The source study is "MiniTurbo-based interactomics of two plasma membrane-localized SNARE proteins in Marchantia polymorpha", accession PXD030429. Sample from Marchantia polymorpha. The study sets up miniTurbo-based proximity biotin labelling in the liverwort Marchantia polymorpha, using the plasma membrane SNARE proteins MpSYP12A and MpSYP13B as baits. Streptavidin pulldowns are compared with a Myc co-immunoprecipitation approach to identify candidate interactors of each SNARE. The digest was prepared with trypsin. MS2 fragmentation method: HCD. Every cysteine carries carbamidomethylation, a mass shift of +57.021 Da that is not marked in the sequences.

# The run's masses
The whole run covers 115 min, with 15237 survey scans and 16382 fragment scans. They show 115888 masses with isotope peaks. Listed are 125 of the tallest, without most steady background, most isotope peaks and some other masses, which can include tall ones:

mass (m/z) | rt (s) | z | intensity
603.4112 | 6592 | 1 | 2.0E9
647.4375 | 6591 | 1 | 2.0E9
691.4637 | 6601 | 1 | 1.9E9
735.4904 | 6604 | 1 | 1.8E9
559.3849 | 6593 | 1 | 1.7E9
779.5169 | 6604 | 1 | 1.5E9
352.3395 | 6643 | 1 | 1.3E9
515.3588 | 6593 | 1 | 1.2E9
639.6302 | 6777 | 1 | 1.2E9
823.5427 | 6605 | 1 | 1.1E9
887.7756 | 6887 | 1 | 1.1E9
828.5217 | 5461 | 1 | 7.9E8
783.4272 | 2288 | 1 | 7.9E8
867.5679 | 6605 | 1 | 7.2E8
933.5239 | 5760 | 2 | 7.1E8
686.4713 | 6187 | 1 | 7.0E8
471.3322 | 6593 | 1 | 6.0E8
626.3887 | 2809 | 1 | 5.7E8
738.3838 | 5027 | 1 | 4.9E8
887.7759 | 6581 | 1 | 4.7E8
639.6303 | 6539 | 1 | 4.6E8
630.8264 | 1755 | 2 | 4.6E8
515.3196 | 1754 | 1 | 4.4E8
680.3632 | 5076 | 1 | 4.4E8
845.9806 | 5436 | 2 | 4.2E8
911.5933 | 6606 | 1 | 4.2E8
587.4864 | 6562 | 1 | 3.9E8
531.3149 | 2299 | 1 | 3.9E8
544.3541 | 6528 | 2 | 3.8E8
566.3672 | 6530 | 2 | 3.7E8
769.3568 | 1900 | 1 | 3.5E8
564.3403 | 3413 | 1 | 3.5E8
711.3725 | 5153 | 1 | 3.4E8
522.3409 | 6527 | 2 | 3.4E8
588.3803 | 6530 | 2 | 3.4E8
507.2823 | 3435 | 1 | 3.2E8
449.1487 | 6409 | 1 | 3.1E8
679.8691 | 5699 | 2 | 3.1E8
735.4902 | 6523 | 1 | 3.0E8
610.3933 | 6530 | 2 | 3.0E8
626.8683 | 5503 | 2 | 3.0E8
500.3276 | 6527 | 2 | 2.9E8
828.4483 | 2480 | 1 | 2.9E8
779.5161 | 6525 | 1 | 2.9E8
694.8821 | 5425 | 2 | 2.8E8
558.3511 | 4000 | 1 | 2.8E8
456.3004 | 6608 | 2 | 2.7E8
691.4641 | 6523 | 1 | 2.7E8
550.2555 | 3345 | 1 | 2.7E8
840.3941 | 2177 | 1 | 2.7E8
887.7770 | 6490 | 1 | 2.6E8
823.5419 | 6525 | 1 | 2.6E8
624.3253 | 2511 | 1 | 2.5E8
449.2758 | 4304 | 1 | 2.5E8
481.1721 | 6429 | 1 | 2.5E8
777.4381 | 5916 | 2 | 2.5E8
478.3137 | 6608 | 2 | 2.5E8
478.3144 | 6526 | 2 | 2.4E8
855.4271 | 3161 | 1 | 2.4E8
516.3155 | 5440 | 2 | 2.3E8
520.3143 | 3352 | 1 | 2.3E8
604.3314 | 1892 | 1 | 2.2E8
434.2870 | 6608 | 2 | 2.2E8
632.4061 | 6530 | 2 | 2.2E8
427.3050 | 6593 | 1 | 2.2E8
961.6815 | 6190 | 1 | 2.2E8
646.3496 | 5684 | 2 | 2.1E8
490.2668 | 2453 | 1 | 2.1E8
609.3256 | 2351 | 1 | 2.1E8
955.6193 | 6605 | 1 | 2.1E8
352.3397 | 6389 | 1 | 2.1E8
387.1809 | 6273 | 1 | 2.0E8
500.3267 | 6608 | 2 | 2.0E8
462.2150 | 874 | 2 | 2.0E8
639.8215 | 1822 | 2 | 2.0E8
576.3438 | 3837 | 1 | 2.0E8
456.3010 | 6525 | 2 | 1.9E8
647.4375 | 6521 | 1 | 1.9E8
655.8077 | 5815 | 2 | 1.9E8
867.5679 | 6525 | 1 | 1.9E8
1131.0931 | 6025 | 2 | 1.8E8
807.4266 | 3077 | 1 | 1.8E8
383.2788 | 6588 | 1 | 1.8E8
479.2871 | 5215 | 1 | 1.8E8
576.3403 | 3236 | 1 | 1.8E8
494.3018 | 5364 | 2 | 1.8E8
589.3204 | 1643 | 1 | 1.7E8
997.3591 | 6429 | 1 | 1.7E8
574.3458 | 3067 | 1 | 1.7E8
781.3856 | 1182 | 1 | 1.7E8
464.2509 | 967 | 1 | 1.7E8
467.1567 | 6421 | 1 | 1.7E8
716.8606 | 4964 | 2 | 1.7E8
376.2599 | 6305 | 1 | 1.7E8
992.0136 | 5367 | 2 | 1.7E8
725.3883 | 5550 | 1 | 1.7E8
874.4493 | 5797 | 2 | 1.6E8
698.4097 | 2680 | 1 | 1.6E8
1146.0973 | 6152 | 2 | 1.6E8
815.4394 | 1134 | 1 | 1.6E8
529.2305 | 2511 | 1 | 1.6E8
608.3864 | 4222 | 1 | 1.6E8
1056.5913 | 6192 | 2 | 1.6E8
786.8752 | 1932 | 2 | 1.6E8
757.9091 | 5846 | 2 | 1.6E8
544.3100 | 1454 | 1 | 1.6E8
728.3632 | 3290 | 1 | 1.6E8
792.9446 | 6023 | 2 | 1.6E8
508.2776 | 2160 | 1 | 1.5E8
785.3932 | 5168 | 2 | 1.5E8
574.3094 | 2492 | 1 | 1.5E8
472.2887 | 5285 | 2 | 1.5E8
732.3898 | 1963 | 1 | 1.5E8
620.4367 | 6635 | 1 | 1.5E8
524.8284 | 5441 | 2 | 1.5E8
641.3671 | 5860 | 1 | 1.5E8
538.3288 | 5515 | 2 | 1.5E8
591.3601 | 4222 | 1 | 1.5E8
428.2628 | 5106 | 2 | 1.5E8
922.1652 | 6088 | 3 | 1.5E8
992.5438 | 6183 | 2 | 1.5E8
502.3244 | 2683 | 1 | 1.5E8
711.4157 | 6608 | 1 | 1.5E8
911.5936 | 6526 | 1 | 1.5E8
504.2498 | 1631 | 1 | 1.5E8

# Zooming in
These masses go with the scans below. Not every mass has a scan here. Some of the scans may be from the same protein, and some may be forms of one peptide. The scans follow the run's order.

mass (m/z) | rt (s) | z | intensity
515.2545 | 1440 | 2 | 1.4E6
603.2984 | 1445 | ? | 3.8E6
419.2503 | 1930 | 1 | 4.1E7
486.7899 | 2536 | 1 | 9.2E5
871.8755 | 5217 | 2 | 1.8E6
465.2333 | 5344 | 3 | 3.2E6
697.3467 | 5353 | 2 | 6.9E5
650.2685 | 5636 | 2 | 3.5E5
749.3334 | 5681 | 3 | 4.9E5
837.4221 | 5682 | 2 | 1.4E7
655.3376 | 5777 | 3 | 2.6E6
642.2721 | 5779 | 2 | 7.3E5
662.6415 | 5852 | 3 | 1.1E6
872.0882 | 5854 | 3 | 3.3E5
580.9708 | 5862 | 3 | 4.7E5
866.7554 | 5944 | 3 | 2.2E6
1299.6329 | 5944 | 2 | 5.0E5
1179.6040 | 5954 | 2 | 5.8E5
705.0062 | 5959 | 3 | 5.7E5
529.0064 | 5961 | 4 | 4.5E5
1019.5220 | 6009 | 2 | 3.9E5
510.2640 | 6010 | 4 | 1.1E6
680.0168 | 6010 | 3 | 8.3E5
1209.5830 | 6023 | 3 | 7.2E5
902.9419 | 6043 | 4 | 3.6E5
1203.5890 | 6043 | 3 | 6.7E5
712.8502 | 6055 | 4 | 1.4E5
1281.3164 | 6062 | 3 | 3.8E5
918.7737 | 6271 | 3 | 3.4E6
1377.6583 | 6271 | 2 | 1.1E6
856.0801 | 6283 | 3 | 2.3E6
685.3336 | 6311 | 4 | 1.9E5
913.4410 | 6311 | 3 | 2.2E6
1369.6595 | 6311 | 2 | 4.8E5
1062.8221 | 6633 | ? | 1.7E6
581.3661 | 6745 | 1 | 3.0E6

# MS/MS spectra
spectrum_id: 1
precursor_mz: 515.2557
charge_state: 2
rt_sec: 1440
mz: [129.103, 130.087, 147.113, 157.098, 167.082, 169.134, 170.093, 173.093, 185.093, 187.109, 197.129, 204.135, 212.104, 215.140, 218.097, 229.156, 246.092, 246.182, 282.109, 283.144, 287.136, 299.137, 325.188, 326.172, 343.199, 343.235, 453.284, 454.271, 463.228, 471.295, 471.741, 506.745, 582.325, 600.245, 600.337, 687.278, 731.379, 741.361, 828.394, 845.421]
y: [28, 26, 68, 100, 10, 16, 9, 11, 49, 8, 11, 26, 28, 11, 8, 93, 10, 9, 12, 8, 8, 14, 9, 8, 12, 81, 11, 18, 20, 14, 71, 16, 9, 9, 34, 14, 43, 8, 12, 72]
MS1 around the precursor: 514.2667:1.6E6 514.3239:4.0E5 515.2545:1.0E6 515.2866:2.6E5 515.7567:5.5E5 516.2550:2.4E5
Ranked matches: {"SPNMEQPVK": "99%"}
Explained peaks: 147.113 is y1 | 246.182 is y2 | 343.235 is y3 | 471.295 is y4 | 600.337 is y5 | 731.379 is y6 | 845.421 is y7 | 471.741 is y8^2 | 185.093 is b2 | 299.137 is b3 | 687.278 is b6 | 129.103 is y1-H2O | 130.087 is y1-NH3 | 229.156 is y2-NH3 | 453.284 is y4-H2O | 454.271 is y4-NH3 | 582.325 is y5-H2O | 828.394 is y7-NH3 | 463.228 is y8-NH3^2 | 167.082 is b2-H2O | 282.109 is b3-NH3 | 157.098 is a2 | 506.745 is precursor-NH3^2 | 169.134 is internal PV-CO | 197.129 is internal PV | 212.104 is internal PN | 218.097 is internal NM-CO | 246.092 is internal NM | 325.188 is internal QPV | 600.245 is internal PNMEQ

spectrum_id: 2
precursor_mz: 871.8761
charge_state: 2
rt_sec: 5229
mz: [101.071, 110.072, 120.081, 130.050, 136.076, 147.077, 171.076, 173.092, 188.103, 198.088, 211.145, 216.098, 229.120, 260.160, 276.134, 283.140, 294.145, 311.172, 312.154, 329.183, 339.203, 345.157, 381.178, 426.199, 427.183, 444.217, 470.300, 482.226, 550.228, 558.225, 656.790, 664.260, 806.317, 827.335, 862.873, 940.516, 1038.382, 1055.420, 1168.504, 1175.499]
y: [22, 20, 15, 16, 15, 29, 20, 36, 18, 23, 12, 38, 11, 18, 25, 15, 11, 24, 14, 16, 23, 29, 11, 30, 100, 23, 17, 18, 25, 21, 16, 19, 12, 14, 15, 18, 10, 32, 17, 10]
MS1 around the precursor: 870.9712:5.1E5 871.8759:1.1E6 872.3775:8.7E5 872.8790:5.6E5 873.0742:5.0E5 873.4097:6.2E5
Ranked matches: {"QSIDMINNYNHYSGS": "99%"}
Explained peaks: 550.228 is y5 | 827.335 is y7 | 1055.420 is y9 | 1168.504 is y10 | 216.098 is b2 | 329.183 is b3 | 198.088 is b2-H2O | 311.172 is b3-H2O | 312.154 is b3-NH3 | 426.199 is b4-H2O | 427.183 is b4-NH3 | 558.225 is b5-NH3 | 656.790 is b11-H2O^2 | 101.071 is a1 | 188.103 is a2 | 862.873 is precursor-H2O^2 | 229.120 is internal ID | 110.072 is imm H | 136.076 is imm Y

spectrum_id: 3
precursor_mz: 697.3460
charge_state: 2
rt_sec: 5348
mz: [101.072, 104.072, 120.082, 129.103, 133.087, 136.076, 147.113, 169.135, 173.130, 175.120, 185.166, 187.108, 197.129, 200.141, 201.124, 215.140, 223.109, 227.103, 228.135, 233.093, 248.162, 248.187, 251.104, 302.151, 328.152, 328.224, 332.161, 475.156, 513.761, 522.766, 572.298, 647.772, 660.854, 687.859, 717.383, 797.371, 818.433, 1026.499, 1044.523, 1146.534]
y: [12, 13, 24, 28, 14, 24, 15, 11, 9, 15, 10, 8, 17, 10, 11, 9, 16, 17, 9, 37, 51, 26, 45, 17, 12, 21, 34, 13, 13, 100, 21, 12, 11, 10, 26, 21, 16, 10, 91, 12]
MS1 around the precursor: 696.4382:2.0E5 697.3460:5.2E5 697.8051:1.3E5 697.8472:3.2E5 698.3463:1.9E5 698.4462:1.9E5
Ranked matches: {"YSVPETPKEDTK": "99%"}
Explained peaks: 147.113 is y1 | 248.162 is y2 | 717.383 is y6 | 818.433 is y7 | 1044.523 is y9 | 522.766 is y9^2 | 572.298 is y10^2 | 251.104 is b2 | 1146.534 is b10 | 129.103 is y1-H2O | 513.761 is y9-H2O^2 | 233.093 is b2-H2O | 332.161 is b3-H2O | 223.109 is a2 | 169.135 is internal VP-CO | 187.108 is internal SV | 197.129 is internal VP | 227.103 is internal PE | 328.152 is internal PET | 136.076 is imm Y

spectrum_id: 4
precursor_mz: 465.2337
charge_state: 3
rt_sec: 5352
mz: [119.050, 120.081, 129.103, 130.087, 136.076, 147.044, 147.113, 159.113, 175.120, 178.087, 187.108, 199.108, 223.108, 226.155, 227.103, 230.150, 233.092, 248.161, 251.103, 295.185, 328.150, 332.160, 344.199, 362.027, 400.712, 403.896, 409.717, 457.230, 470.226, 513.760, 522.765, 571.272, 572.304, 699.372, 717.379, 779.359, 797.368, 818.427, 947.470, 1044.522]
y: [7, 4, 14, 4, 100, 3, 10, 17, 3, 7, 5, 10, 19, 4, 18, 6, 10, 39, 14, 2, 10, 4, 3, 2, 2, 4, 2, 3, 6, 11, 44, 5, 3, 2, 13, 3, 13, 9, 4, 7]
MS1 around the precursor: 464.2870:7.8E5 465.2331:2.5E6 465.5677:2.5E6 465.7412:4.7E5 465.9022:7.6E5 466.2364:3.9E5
The same neutral mass as scan 3, in a different charge state and at about the same time. Recurring here: that scan's b2, y1, y2, y6, y7, y9, y9^2 and y10^2.
Ranked matches: {"YSVPETPKEDTK": "99%"}
Explained peaks: 147.113 is y1 | 248.161 is y2 | 717.379 is y6 | 818.427 is y7 | 409.717 is y7^2 | 947.470 is y8 | 1044.522 is y9 | 522.765 is y9^2 | 572.304 is y10^2 | 251.103 is b2 | 129.103 is y1-H2O | 130.087 is y1-NH3 | 230.150 is y2-H2O | 699.372 is y6-H2O | 400.712 is y7-H2O^2 | 513.760 is y9-H2O^2 | 233.092 is b2-H2O | 332.160 is b3-H2O | 223.108 is a2 | 159.113 is internal SV-CO | 187.108 is internal SV | 199.108 is internal TP | 226.155 is internal PK | 227.103 is internal PE | 328.150 is internal PET | 470.226 is internal PKED | 571.272 is internal PKEDT | 136.076 is imm Y

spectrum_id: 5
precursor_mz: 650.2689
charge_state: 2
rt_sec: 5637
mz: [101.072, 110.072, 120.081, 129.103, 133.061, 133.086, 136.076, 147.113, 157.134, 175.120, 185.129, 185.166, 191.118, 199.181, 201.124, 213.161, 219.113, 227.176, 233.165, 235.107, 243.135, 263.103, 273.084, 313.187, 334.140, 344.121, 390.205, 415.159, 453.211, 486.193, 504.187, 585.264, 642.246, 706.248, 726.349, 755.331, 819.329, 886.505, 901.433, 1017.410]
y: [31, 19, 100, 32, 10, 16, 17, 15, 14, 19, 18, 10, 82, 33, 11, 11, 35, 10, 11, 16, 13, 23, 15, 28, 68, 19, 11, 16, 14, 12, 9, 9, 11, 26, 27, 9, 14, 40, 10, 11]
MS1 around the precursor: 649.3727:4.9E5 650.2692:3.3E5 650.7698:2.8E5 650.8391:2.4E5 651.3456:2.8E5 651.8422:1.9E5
Ranked matches: {"AFDFISDHM[Oxidation]SN": "99%"}
Explained peaks: 133.061 is y1 | 504.187 is y4 | 706.248 is y6 | 819.329 is y7 | 219.113 is b2 | 334.140 is b3 | 642.246 is y6-CH4SO | 755.331 is y7-CH4SO | 191.118 is a2 | 201.124 is internal IS | 235.107 is internal FD-CO | 263.103 is internal FD | 453.211 is internal ISDH | 110.072 is imm H | 120.081 is imm F

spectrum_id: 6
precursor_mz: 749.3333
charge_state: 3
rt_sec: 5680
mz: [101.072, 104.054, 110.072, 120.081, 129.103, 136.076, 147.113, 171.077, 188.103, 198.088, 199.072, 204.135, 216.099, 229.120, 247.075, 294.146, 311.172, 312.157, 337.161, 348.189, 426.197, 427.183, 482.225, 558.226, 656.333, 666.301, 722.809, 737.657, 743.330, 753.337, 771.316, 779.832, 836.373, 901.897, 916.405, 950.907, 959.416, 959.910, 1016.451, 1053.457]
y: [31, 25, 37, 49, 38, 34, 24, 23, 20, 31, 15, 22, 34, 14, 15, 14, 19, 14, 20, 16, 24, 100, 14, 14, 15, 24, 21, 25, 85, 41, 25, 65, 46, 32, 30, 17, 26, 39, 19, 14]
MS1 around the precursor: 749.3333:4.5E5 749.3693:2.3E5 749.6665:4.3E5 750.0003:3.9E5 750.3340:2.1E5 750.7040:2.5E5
Ranked matches: {"QSIDMINNYNHYSGSSSGSGK": "99%"}
Explained peaks: 147.113 is y1 | 204.135 is y2 | 348.189 is y4 | 666.301 is y8 | 753.337 is y9 | 1053.457 is y11 | 722.809 is y14^2 | 779.832 is y15^2 | 836.373 is y16^2 | 901.897 is y17^2 | 959.416 is y18^2 | 216.099 is b2 | 129.103 is y1-H2O | 771.316 is y15-NH3^2 | 198.088 is b2-H2O | 199.072 is b2-NH3 | 311.172 is b3-H2O | 312.157 is b3-NH3 | 426.197 is b4-H2O | 427.183 is b4-NH3 | 558.226 is b5-NH3 | 101.072 is a1 | 188.103 is a2 | 743.330 is precursor-H2O^3 | 229.120 is internal ID | 247.075 is internal DM | 104.054 is imm M | 110.072 is imm H | 136.076 is imm Y | 959.910 is y18^2 13C

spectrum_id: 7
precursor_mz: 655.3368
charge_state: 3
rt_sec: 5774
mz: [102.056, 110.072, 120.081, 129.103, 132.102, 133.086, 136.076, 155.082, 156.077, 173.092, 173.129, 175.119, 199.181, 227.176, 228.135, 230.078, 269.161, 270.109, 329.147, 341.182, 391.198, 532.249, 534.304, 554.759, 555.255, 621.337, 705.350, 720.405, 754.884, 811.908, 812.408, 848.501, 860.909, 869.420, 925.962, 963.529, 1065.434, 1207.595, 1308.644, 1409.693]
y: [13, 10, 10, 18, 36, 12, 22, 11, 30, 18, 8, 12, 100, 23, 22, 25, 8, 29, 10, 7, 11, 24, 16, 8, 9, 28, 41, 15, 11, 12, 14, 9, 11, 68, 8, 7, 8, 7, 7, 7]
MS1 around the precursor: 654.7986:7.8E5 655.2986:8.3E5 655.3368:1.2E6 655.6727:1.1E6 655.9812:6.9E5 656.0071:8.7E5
Ranked matches: {"LIDNVTTDEDKVSPVYR": "99%"}
Explained peaks: 175.119 is y1 | 534.304 is y4 | 621.337 is y5 | 720.405 is y6 | 848.501 is y7 | 963.529 is y8 | 1207.595 is y10 | 1308.644 is y11 | 1409.693 is y12 | 705.350 is y12^2 | 754.884 is y13^2 | 811.908 is y14^2 | 869.420 is y15^2 | 925.962 is y16^2 | 227.176 is b2 | 860.909 is y15-NH3^2 | 199.181 is a2 | 230.078 is internal DN | 329.147 is internal DNV | 102.056 is imm E | 136.076 is imm Y | 812.408 is y14^2 13C

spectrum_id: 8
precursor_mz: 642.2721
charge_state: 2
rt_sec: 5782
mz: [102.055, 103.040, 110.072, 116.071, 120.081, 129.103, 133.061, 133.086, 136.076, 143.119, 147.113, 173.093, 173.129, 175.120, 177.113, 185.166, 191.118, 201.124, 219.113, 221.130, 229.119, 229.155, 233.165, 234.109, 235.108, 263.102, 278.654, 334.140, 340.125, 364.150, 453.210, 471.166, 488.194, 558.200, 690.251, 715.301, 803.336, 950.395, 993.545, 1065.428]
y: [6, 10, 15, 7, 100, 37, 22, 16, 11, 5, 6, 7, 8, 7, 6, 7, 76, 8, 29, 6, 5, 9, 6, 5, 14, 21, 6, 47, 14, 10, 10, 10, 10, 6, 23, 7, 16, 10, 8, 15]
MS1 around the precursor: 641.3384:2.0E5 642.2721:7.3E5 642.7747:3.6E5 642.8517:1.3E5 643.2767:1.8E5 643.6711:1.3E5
Relative to scan 5, this peptide measures about 15.99 Da lighter. The peaks in common include that scan's b2, b3 and y1. Shifted by that mass: scan 5's y4 to 488.194, y6 to 690.251, y7 to 803.336.
Ranked matches: {"AFDFISDHMSN": "99%"}
Explained peaks: 133.061 is y1 | 488.194 is y4 | 690.251 is y6 | 803.336 is y7 | 1065.428 is y9 | 219.113 is b2 | 334.140 is b3 | 471.166 is y4-NH3 | 191.118 is a2 | 173.129 is internal IS-CO | 201.124 is internal IS | 235.108 is internal FD-CO | 263.102 is internal FD | 340.125 is internal SDH | 453.210 is internal ISDH | 110.072 is imm H | 120.081 is imm F

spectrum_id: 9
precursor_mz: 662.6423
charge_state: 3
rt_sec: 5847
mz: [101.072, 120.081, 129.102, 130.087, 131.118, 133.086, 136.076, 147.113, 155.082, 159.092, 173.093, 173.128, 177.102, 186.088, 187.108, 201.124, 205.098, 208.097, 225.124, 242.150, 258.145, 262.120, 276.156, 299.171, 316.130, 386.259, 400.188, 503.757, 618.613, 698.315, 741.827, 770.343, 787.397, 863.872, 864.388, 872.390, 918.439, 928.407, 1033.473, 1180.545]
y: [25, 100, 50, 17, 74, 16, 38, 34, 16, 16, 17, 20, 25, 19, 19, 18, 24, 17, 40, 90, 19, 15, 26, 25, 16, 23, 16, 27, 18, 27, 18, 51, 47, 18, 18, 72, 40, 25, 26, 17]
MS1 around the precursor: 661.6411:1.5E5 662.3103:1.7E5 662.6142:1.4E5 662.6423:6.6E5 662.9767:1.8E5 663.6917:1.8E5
Ranked matches: {"IQGFGSTNFDMPREEEK at M+1": "99%"}
Explained peaks: 147.113 is y1 | 276.156 is y2 | 787.397 is y6 | 918.439 is y7 | 1033.473 is y8 | 1180.545 is y9 | 698.315 is y11^2 | 741.827 is y12^2 | 770.343 is y13^2 | 872.390 is y15^2 | 242.150 is b2 | 299.171 is b3 | 129.102 is y1-H2O | 130.087 is y1-NH3 | 258.145 is y2-H2O | 863.872 is y15-NH3^2 | 225.124 is b2-NH3 | 177.102 is internal GF-CO | 186.088 is internal QG | 205.098 is internal GF | 262.120 is internal NF | 101.072 is imm Q | 120.081 is imm F

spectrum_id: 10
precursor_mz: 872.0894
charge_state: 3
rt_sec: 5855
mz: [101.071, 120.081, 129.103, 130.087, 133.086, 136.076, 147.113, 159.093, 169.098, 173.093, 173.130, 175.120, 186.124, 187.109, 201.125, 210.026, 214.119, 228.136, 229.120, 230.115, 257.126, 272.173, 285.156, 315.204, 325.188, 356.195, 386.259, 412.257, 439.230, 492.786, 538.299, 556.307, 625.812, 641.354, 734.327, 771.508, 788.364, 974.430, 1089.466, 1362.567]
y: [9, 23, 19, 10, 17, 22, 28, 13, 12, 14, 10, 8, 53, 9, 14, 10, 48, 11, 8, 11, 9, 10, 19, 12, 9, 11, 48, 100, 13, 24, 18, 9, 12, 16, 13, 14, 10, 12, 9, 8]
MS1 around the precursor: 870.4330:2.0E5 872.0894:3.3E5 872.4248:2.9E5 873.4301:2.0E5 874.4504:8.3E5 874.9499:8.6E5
Ranked matches: {"NVAATVVQQDLLDGTDWM[Oxidation]NDPPAK": "90%"}
Explained peaks: 147.113 is y1 | 315.204 is y3 | 412.257 is y4 | 788.364 is y7 | 1089.466 is y9 | 1362.567 is y12 | 214.119 is b2 | 285.156 is b3 | 356.195 is b4 | 556.307 is b6 | 129.103 is y1-H2O | 130.087 is y1-NH3 | 201.125 is y2-NH3 | 439.230 is b5-H2O | 538.299 is b6-H2O | 186.124 is a2 | 169.098 is internal PA | 173.093 is internal AT | 228.136 is internal VQ | 229.120 is internal DL | 257.126 is internal QQ | 101.071 is imm Q | 159.093 is imm W

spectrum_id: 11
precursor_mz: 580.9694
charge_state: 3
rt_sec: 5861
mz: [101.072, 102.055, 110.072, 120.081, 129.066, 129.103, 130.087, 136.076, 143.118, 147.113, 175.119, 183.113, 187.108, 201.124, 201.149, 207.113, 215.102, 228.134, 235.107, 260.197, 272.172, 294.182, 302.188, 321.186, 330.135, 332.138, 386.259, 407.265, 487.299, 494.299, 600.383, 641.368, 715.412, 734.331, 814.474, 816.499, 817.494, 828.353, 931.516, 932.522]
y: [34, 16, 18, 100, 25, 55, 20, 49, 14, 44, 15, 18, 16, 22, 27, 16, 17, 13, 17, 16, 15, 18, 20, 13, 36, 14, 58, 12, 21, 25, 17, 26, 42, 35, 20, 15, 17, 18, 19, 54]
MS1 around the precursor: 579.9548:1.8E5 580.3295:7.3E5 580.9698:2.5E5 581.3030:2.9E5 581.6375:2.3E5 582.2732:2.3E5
Ranked matches: {"CPDIEVNVVDISKPR": "90%"}
Explained peaks: 175.119 is y1 | 272.172 is y2 | 487.299 is y4 | 600.383 is y5 | 715.412 is y6 | 814.474 is y7 | 828.353 is b7 | 102.055 is imm E

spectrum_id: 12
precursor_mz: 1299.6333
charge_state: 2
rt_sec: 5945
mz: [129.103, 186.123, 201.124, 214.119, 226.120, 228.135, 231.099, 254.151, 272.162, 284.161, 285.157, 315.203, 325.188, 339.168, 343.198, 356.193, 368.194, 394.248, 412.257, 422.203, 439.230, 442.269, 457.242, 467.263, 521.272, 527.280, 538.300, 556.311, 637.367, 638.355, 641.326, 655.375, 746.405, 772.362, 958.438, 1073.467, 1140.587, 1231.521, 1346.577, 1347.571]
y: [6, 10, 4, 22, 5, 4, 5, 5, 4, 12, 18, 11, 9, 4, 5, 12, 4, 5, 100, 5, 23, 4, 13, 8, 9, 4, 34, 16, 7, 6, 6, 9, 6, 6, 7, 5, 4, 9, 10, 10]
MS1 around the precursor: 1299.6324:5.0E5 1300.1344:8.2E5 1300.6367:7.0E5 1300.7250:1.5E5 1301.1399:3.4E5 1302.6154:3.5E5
Compared with scan 10, the neutral mass is about 15.99 Da lighter. The peaks in common include scan 10's b2, b3, b4, b6, y3 and y4. Moved by the same mass: scan 10's y7 to 772.362, y9 to 1073.467, y12 to 1346.577.
Ranked matches: {"NVAATVVQQDLLDGTDWMNDPPAK": "99%"}
Explained peaks: 315.203 is y3 | 412.257 is y4 | 527.280 is y5 | 641.326 is y6 | 772.362 is y7 | 958.438 is y8 | 1073.467 is y9 | 1231.521 is y11 | 1346.577 is y12 | 214.119 is b2 | 285.157 is b3 | 356.193 is b4 | 457.242 is b5 | 556.311 is b6 | 655.375 is b7 | 129.103 is y1-H2O | 201.124 is y2-NH3 | 394.248 is y4-H2O | 339.168 is b4-NH3 | 439.230 is b5-H2O | 538.300 is b6-H2O | 637.367 is b7-H2O | 638.355 is b7-NH3 | 186.123 is a2 | 228.135 is internal VQ | 254.151 is internal ATV-H2O | 272.162 is internal ATV | 343.198 is internal VAAT | 1347.571 is y12 13C

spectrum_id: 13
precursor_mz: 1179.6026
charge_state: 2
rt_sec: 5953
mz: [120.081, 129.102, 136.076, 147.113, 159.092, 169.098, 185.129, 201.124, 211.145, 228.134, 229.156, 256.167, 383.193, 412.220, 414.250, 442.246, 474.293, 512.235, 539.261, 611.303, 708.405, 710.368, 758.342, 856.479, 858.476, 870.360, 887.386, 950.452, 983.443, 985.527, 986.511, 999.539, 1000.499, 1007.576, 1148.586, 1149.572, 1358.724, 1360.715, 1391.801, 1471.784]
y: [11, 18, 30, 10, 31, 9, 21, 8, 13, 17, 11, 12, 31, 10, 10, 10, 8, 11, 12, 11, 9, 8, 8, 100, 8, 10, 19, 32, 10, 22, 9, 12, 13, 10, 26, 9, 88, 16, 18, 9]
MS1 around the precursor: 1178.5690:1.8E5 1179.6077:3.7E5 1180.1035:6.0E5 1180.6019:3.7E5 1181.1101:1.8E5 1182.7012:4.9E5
Ranked matches: {"IAAWNSDELPIYEPGLDEVVK": "99%"}
Explained peaks: 147.113 is y1 | 474.293 is y4 | 856.479 is y8 | 985.527 is y9 | 1148.586 is y10 | 1358.724 is y12 | 185.129 is b2 | 256.167 is b3 | 442.246 is b4 | 758.342 is b7 | 887.386 is b8 | 129.102 is y1-H2O | 229.156 is y2-NH3 | 539.261 is b5-NH3 | 870.360 is b8-NH3 | 983.443 is b9-NH3 | 414.250 is a4 | 211.145 is internal LP | 383.193 is internal PGLD | 512.235 is internal PGLDE | 611.303 is internal PGLDEV | 136.076 is imm Y | 159.092 is imm W

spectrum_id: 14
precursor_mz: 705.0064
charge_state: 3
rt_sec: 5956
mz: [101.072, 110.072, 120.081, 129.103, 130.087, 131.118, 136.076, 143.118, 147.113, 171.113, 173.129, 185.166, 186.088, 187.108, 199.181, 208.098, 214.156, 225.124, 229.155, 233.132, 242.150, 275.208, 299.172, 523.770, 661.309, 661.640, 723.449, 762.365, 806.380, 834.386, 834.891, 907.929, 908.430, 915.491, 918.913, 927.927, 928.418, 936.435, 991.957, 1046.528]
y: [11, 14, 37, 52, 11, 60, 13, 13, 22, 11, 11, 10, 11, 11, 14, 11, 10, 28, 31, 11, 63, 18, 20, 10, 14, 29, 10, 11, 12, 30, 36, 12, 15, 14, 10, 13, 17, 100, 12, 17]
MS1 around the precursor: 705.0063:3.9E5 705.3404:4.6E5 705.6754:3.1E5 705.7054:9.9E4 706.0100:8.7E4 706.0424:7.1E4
Ranked matches: {"IQGFGSTNFDMPREEEKK": "90%"}
Explained peaks: 147.113 is y1 | 275.208 is y2 | 915.491 is y7 | 1046.528 is y8 | 523.770 is y8^2 | 762.365 is y12^2 | 834.386 is y14^2 | 907.929 is y15^2 | 936.435 is y16^2 | 242.150 is b2 | 299.172 is b3 | 129.103 is y1-H2O | 130.087 is y1-NH3 | 927.927 is y16-NH3^2 | 991.957 is y17-NH3^2 | 225.124 is b2-NH3 | 214.156 is a2 | 186.088 is internal QG | 101.072 is imm Q | 120.081 is imm F | 834.891 is y14^2 13C | 908.430 is y15^2 13C

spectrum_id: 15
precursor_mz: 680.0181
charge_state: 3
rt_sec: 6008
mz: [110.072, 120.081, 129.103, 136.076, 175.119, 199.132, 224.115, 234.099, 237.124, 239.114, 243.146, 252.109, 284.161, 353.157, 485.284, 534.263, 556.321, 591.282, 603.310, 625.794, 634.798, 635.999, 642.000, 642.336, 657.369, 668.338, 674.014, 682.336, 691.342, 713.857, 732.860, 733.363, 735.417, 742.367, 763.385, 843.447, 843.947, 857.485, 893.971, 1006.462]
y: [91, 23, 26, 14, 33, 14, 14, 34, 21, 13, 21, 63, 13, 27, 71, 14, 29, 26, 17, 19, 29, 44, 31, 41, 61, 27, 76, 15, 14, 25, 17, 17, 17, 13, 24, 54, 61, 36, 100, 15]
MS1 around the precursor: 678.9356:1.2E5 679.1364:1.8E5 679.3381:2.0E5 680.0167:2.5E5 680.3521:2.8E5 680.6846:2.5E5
Ranked matches: {"GGHTSEDRLLDSLTAPGGVR": "90%"}
Explained peaks: 175.119 is y1 | 485.284 is y5 | 243.146 is y5^2 | 556.321 is y6 | 657.369 is y7 | 857.485 is y9 | 843.447 is y16^2 | 893.971 is y17^2 | 642.000 is y18^3 | 252.109 is b3 | 353.157 is b4 | 591.282 is b11^2 | 634.798 is b12^2 | 691.342 is b13^2 | 234.099 is b3-H2O | 625.794 is b12-H2O^2 | 682.336 is b13-H2O^2 | 732.860 is b14-H2O^2 | 224.115 is a3 | 674.014 is precursor-H2O^3 | 239.114 is internal HT | 110.072 is imm H | 642.336 is y18^3 13C | 733.363 is b14-H2O^2 13C | 843.947 is y16^2 13C

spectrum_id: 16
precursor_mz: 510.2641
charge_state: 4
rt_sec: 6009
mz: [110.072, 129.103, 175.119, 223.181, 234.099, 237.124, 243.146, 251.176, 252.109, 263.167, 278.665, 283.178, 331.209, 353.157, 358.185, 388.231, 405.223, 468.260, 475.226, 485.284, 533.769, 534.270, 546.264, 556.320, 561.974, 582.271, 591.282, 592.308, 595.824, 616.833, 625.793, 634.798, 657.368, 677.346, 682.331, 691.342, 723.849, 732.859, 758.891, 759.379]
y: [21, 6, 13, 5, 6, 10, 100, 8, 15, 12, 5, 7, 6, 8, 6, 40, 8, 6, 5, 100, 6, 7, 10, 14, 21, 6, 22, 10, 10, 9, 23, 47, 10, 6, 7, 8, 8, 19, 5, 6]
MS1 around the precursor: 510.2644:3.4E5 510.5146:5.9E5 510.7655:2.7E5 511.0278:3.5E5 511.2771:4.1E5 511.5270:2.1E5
The same neutral mass as scan 15, at another charge and at about the same time. Recurring here: that scan's b11^2, b12^2, b13^2, y1, y5, y5^2, y6 and y7.
Ranked matches: {"GGHTSEDRLLDSLTAPGGVR": "99%"}
Explained peaks: 175.119 is y1 | 331.209 is y3 | 388.231 is y4 | 485.284 is y5 | 243.146 is y5^2 | 556.320 is y6 | 278.665 is y6^2 | 657.368 is y7 | 252.109 is b3 | 353.157 is b4 | 533.769 is b10^2 | 591.282 is b11^2 | 634.798 is b12^2 | 691.342 is b13^2 | 468.260 is y5-NH3 | 234.099 is b3-H2O | 582.271 is b11-H2O^2 | 625.793 is b12-H2O^2 | 682.331 is b13-H2O^2 | 732.859 is b14-H2O^2 | 110.072 is imm H | 534.270 is b10^2 13C

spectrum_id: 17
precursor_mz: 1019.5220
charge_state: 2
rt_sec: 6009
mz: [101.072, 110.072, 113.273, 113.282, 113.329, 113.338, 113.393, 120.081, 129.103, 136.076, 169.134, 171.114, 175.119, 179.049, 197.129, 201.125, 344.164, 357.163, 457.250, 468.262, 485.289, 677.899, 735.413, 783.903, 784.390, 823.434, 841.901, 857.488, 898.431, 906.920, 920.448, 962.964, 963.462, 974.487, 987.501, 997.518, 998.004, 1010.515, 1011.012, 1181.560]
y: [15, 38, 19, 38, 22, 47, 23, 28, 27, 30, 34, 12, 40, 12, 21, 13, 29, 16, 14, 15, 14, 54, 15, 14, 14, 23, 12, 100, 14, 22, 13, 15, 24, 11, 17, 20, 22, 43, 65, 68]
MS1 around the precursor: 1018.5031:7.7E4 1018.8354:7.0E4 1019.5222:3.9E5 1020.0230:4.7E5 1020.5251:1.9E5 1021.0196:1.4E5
The same neutral mass as scan 15, at another charge and at about the same time. The peaks in common include scan 15's y1, y5 and y9.
Ranked matches: {"GGHTSEDRLLDSLTAPGGVR": "90%"}
Explained peaks: 175.119 is y1 | 485.289 is y5 | 857.488 is y9 | 677.899 is y13^2 | 735.413 is y14^2 | 1181.560 is b11 | 468.262 is y5-NH3 | 1010.515 is precursor-H2O^2 | 1011.012 is precursor-NH3^2 | 201.125 is internal SL | 110.072 is imm H

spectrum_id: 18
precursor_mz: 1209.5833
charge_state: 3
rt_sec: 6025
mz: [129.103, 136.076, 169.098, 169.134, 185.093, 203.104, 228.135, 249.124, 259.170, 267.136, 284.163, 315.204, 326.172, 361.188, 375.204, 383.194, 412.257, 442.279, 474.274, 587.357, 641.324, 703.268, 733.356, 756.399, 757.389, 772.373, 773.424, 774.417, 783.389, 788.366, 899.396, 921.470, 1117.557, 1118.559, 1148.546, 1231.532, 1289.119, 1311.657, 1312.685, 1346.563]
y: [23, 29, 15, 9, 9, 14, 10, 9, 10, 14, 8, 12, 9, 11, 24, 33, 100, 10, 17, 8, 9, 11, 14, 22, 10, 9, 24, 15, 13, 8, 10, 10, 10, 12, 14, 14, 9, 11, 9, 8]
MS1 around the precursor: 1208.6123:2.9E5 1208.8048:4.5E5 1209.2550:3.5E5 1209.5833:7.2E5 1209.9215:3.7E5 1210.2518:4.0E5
Ranked matches: {"SPNM[Oxidation]EQPVKNVAATVVQQDLLDGTDWMNDPPAK at M+2": "85%"}
Explained peaks: 315.204 is y3 | 412.257 is y4 | 641.324 is y6 | 772.373 is y7 | 1231.532 is y11 | 1346.563 is y12 | 185.093 is b2 | 703.268 is b6 | 899.396 is b8 | 1311.657 is b12 | 129.103 is y1-H2O | 1148.546 is y21-H2O^2 | 733.356 is b14-H2O^2 | 783.389 is b15-NH3^2

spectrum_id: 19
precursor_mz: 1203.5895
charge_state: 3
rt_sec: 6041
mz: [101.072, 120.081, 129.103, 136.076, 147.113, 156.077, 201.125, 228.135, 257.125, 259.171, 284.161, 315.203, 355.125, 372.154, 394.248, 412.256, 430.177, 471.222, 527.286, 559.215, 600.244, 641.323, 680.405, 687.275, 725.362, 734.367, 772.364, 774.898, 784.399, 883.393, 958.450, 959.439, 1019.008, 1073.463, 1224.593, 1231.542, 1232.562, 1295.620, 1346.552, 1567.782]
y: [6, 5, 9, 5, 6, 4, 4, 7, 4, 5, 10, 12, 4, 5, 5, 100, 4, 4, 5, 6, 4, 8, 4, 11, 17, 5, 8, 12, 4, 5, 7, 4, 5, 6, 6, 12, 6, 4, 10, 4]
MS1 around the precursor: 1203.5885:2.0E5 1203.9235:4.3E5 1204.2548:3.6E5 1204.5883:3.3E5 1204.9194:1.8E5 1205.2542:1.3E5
Compared with scan 12, the neutral mass is about 1010.49 Da heavier. Shared peaks include scan 12's y4, y5, y6, y7, y8, y9, y11 and y12. Shifted by that mass: that scan's b2 to 1224.593 (b11 here).
Ranked matches: {"SPNMEQPVKNVAATVVQQDLLDGTDWMNDPPAK": "99%"}
Explained peaks: 147.113 is y1 | 315.203 is y3 | 412.256 is y4 | 527.286 is y5 | 641.323 is y6 | 772.364 is y7 | 958.450 is y8 | 1073.463 is y9 | 1231.542 is y11 | 1346.552 is y12 | 430.177 is b4 | 559.215 is b5 | 687.275 is b6 | 883.393 is b8 | 1224.593 is b11 | 1295.620 is b12 | 734.367 is b14^2 | 1019.008 is b19^2 | 129.103 is y1-H2O | 201.125 is y2-NH3 | 394.248 is y4-H2O | 471.222 is y8-NH3^2 | 725.362 is b14-H2O^2 | 774.898 is b15-H2O^2 | 228.135 is internal VQ | 257.125 is internal QQ | 372.154 is internal QQD | 600.244 is internal PNMEQ | 101.072 is imm Q

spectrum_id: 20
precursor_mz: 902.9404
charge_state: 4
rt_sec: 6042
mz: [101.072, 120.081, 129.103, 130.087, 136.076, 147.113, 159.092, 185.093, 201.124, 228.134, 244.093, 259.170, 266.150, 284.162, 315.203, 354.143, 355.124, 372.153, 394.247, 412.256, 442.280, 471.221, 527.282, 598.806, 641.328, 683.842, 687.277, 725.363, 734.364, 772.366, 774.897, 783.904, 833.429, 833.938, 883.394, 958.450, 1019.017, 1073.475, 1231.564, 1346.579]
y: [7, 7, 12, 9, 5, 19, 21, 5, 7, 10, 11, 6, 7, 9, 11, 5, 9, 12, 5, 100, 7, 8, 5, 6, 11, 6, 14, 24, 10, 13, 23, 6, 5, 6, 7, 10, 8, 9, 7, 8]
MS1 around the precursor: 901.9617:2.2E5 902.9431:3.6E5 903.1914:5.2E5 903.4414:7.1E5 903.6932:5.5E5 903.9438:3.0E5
Same neutral mass as scan 19, in a different charge state and at about the same time. The peaks in common include scan 19's y4, y5, y6, y7, y8, y9, y11 and y12.
Ranked matches: {"SPNMEQPVKNVAATVVQQDLLDGTDWMNDPPAK": "99%"}
Explained peaks: 147.113 is y1 | 315.203 is y3 | 412.256 is y4 | 527.282 is y5 | 641.328 is y6 | 772.366 is y7 | 958.450 is y8 | 1073.475 is y9 | 1231.564 is y11 | 1346.579 is y12 | 185.093 is b2 | 687.277 is b6 | 883.394 is b8 | 683.842 is b13^2 | 734.364 is b14^2 | 783.904 is b15^2 | 833.429 is b16^2 | 1019.017 is b19^2 | 129.103 is y1-H2O | 130.087 is y1-NH3 | 201.124 is y2-NH3 | 394.247 is y4-H2O | 471.221 is y8-NH3^2 | 725.363 is b14-H2O^2 | 774.897 is b15-H2O^2 | 228.134 is internal VQ | 244.093 is internal QD | 266.150 is internal PPA | 372.153 is internal QQD | 101.072 is imm Q | 159.092 is imm W

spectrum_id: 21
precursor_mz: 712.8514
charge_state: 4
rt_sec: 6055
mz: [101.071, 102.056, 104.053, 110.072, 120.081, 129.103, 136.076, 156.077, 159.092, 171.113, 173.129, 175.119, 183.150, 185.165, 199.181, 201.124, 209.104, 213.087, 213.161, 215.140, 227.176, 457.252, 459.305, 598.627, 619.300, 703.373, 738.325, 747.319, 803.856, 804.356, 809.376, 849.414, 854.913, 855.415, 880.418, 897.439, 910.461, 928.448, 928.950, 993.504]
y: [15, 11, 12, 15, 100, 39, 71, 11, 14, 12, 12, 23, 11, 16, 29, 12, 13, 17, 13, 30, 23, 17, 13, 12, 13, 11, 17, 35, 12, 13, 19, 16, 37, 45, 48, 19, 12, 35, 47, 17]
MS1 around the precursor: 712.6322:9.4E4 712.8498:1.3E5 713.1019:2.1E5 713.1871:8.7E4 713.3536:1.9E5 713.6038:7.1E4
Ranked matches: {"ETAHEAVAAIFGQEEKTTTMEDVGKR": "90%"}
Explained peaks: 175.119 is y1 | 459.305 is y4 | 703.373 is y6 | 854.913 is y15^2 | 928.448 is y16^2 | 619.300 is y16^3 | 809.376 is b8 | 880.418 is b9 | 993.504 is b10 | 213.087 is b2-H2O | 102.056 is a1 | 101.071 is imm Q | 104.053 is imm M | 110.072 is imm H | 120.081 is imm F | 855.415 is y15^2 13C | 928.950 is y16^2 13C

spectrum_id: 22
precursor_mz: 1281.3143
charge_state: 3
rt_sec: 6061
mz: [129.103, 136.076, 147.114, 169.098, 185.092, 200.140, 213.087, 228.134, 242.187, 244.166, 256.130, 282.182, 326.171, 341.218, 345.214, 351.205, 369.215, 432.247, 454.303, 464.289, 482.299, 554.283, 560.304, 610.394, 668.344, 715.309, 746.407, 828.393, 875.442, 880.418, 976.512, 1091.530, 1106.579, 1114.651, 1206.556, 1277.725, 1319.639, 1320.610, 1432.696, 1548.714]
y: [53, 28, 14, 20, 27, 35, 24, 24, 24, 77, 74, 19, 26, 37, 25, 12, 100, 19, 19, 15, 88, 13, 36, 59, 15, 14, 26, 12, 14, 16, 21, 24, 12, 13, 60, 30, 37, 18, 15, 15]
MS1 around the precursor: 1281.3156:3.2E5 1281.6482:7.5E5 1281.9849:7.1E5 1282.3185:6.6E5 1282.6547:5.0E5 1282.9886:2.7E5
Ranked matches: {"SPAILKPPPVNYPDLIDTTDFDLLDDTESVQSTPK": "99%"}
Explained peaks: 147.114 is y1 | 244.166 is y2 | 345.214 is y3 | 432.247 is y4 | 560.304 is y5 | 746.407 is y7 | 875.442 is y8 | 976.512 is y9 | 1091.530 is y10 | 1206.556 is y11 | 1319.639 is y12 | 185.092 is b2 | 256.130 is b3 | 369.215 is b4 | 482.299 is b5 | 610.394 is b6 | 1114.651 is b11 | 1277.725 is b12 | 129.103 is y1-H2O | 351.205 is b4-H2O | 464.289 is b5-H2O | 228.134 is a3 | 341.218 is a4 | 454.303 is a5 | 169.098 is internal PA | 213.087 is internal PD | 242.187 is internal LK | 282.182 is internal PAI | 326.171 is internal PDL | 554.283 is internal PDLID | 668.344 is internal PPPVNY | 136.076 is imm Y

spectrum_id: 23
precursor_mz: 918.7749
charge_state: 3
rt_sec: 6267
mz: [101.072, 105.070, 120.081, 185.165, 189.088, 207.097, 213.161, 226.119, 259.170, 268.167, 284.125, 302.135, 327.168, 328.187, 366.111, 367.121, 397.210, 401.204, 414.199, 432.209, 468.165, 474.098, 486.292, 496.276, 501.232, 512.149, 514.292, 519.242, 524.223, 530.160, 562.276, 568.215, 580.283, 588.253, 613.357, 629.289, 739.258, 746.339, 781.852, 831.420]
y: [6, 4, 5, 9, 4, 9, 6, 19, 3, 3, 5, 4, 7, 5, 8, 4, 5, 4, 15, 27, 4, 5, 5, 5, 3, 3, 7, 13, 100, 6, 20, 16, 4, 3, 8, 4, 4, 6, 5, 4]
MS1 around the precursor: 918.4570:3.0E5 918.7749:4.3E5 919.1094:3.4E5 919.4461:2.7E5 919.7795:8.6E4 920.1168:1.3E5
Ranked matches: {"VLDSVVAM[Oxidation]FEEDASAIVDSLQSPQTS": "90%"}
Explained peaks: 207.097 is y2 | 432.209 is y4 | 519.242 is y5 | 213.161 is b2 | 328.187 is b3 | 514.292 is b5 | 613.357 is b6 | 831.420 is b8 | 189.088 is y2-H2O | 414.199 is y4-H2O | 501.232 is y5-H2O | 629.289 is y6-H2O | 397.210 is b4-H2O | 496.276 is b5-H2O | 185.165 is a2 | 486.292 is a5 | 284.125 is internal DSV-H2O | 302.135 is internal DSV | 327.168 is internal PQT | 401.204 is internal DSVV | 101.072 is imm Q | 120.081 is imm F

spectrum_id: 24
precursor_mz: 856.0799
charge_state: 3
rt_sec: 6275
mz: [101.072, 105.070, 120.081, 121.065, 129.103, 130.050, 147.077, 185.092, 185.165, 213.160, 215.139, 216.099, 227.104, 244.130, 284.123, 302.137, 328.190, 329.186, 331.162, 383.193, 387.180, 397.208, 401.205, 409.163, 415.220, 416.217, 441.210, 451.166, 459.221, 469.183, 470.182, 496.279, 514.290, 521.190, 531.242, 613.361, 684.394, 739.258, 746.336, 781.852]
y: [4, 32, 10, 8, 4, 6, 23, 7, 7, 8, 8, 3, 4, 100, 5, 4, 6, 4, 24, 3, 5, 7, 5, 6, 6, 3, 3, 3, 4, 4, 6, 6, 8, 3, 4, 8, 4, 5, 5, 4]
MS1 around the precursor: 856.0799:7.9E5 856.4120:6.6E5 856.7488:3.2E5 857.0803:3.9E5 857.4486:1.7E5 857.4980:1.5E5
Compared with scan 23, this peptide measures about 188.09 Da lighter. Shared peaks include that scan's b2, b3, b5 and b6. Shifted by that mass: that scan's y4 to 244.130 (y2 here), y5 to 331.162 (y3 here).
Ranked matches: {"VLDSVVAM[Oxidation]FEEDASAIVDSLQSPQ": "90%"}
Explained peaks: 147.077 is y1 | 244.130 is y2 | 331.162 is y3 | 459.221 is y4 | 213.160 is b2 | 328.190 is b3 | 415.220 is b4 | 514.290 is b5 | 613.361 is b6 | 684.394 is b7 | 130.050 is y1-NH3 | 227.104 is y2-NH3 | 441.210 is y4-H2O | 397.208 is b4-H2O | 496.279 is b5-H2O | 185.165 is a2 | 185.092 is internal SP | 216.099 is internal QS | 284.123 is internal DSV-H2O | 302.137 is internal DSV | 401.205 is internal DSVV | 416.217 is internal SLQS | 521.190 is internal FEED | 101.072 is imm Q | 120.081 is imm F

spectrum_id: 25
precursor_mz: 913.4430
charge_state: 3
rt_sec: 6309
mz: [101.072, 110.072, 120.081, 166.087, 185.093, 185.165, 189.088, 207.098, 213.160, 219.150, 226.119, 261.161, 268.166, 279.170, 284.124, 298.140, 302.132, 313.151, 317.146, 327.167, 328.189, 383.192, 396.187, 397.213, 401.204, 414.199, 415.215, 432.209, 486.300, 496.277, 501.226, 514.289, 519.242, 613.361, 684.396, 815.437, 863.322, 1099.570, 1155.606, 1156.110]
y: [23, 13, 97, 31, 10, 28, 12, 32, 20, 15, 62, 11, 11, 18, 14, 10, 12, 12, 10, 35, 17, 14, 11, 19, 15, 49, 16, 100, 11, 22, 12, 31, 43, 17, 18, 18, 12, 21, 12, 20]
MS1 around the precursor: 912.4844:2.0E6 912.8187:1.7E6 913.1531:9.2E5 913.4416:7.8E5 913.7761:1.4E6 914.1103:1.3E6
Relative to scan 23, the neutral mass is about 16.00 Da lighter. Shared peaks include that scan's b2, b3, b5, b6, y2, y4 and y5. Moved by the same mass: scan 23's b8 to 815.437.
Ranked matches: {"VLDSVVAMFEEDASAIVDSLQSPQTS": "90%"}
Explained peaks: 207.098 is y2 | 432.209 is y4 | 519.242 is y5 | 213.160 is b2 | 328.189 is b3 | 415.215 is b4 | 514.289 is b5 | 613.361 is b6 | 684.396 is b7 | 815.437 is b8 | 189.088 is y2-H2O | 317.146 is y3-H2O | 414.199 is y4-H2O | 501.226 is y5-H2O | 397.213 is b4-H2O | 496.277 is b5-H2O | 185.165 is a2 | 185.093 is internal SP | 226.119 is internal PQ | 313.151 is internal QSP | 327.167 is internal PQT | 401.204 is internal DSVV | 101.072 is imm Q | 120.081 is imm F

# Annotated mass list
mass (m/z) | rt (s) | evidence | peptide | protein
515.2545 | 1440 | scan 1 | SPNMEQPVK | VHS domain-containing protein (A0A176WLE0)
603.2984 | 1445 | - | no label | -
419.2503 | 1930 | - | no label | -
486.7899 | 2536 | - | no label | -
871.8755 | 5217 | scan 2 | QSIDMINNYNHYSGS | VHS domain-containing protein (A0A176WLE0)
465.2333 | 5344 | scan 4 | YSVPETPKEDTK | VHS domain-containing protein (A0A176WLE0)
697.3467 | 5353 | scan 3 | YSVPETPKEDTK | VHS domain-containing protein (A0A176WLE0)
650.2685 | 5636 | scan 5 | AFDFISDHM[Oxidation]SN | VHS domain-containing protein (A0A176WLE0)
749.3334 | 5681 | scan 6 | QSIDMINNYNHYSGSSSGSGK | VHS domain-containing protein (A0A176WLE0)
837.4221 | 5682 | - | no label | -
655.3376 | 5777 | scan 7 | LIDNVTTDEDKVSPVYR | VHS domain-containing protein (A0A176WLE0)
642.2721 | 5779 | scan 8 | AFDFISDHMSN | VHS domain-containing protein (A0A176WLE0)
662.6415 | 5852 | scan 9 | IQGFGSTNFDMPREEEK at M+1 | VHS domain-containing protein (A0A176WLE0)
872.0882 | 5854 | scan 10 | NVAATVVQQDLLDGTDWM[Oxidation]NDPPAK | VHS domain-containing protein (A0A176WLE0)
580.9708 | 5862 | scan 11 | CPDIEVNVVDISKPR | UDP-glucose 6-dehydrogenase (A0A176W7A5)
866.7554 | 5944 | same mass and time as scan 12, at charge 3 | NVAATVVQQDLLDGTDWMNDPPAK | VHS domain-containing protein (A0A176WLE0)
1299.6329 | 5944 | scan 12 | NVAATVVQQDLLDGTDWMNDPPAK | VHS domain-containing protein (A0A176WLE0)
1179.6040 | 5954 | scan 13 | IAAWNSDELPIYEPGLDEVVK | UDP-glucose 6-dehydrogenase (A0A176W7A5)
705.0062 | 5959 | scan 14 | IQGFGSTNFDMPREEEKK | VHS domain-containing protein (A0A176WLE0)
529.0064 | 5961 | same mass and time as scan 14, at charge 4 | IQGFGSTNFDMPREEEKK | VHS domain-containing protein (A0A176WLE0)
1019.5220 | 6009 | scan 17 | GGHTSEDRLLDSLTAPGGVR | VHS domain-containing protein (A0A176WLE0)
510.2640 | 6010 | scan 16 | GGHTSEDRLLDSLTAPGGVR | VHS domain-containing protein (A0A176WLE0)
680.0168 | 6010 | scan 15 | GGHTSEDRLLDSLTAPGGVR | VHS domain-containing protein (A0A176WLE0)
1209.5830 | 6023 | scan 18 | SPNM[Oxidation]EQPVKNVAATVVQQDLLDGTDWMNDPPAK at M+2 | VHS domain-containing protein (A0A176WLE0)
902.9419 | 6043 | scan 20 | SPNMEQPVKNVAATVVQQDLLDGTDWMNDPPAK | VHS domain-containing protein (A0A176WLE0)
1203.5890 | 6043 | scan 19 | SPNMEQPVKNVAATVVQQDLLDGTDWMNDPPAK | VHS domain-containing protein (A0A176WLE0)
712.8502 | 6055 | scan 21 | ETAHEAVAAIFGQEEKTTTMEDVGKR | VHS domain-containing protein (A0A176WLE0)
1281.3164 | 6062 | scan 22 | SPAILKPPPVNYPDLIDTTDFDLLDDTESVQSTPK | VHS domain-containing protein (A0A176WLE0)
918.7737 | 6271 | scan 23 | VLDSVVAM[Oxidation]FEEDASAIVDSLQSPQTS | VHS domain-containing protein (A0A176WLE0)
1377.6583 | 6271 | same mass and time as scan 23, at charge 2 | VLDSVVAM[Oxidation]FEEDASAIVDSLQSPQTS | VHS domain-containing protein (A0A176WLE0)
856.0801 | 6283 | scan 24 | VLDSVVAM[Oxidation]FEEDASAIVDSLQSPQ | VHS domain-containing protein (A0A176WLE0)
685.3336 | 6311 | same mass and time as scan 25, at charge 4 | VLDSVVAMFEEDASAIVDSLQSPQTS | VHS domain-containing protein (A0A176WLE0)
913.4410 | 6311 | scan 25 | VLDSVVAMFEEDASAIVDSLQSPQTS | VHS domain-containing protein (A0A176WLE0)
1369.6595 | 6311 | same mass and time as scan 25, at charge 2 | VLDSVVAMFEEDASAIVDSLQSPQTS | VHS domain-containing protein (A0A176WLE0)
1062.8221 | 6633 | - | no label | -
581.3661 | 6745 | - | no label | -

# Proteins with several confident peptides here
- Scans 1, 2, 3, 4, 5, 6, 7, 8, 9, 10, 12, 14, 15, 16, 17, 18, 19, 20, 21, 22, 23, 24 and 25: 15 peptides of VHS domain-containing protein (AXG93_3005s1230, A0A176WLE0). These scans cover residues 16-32, 120-163, 179-199, 265-284, 342-367, 397-464 and 697-719 of its 727 residues.
- Scans 11 and 13: 2 peptides of UDP-glucose 6-dehydrogenase (AXG93_115s1920, A0A176W7A5). These scans cover residues 123-158 of its 581 residues.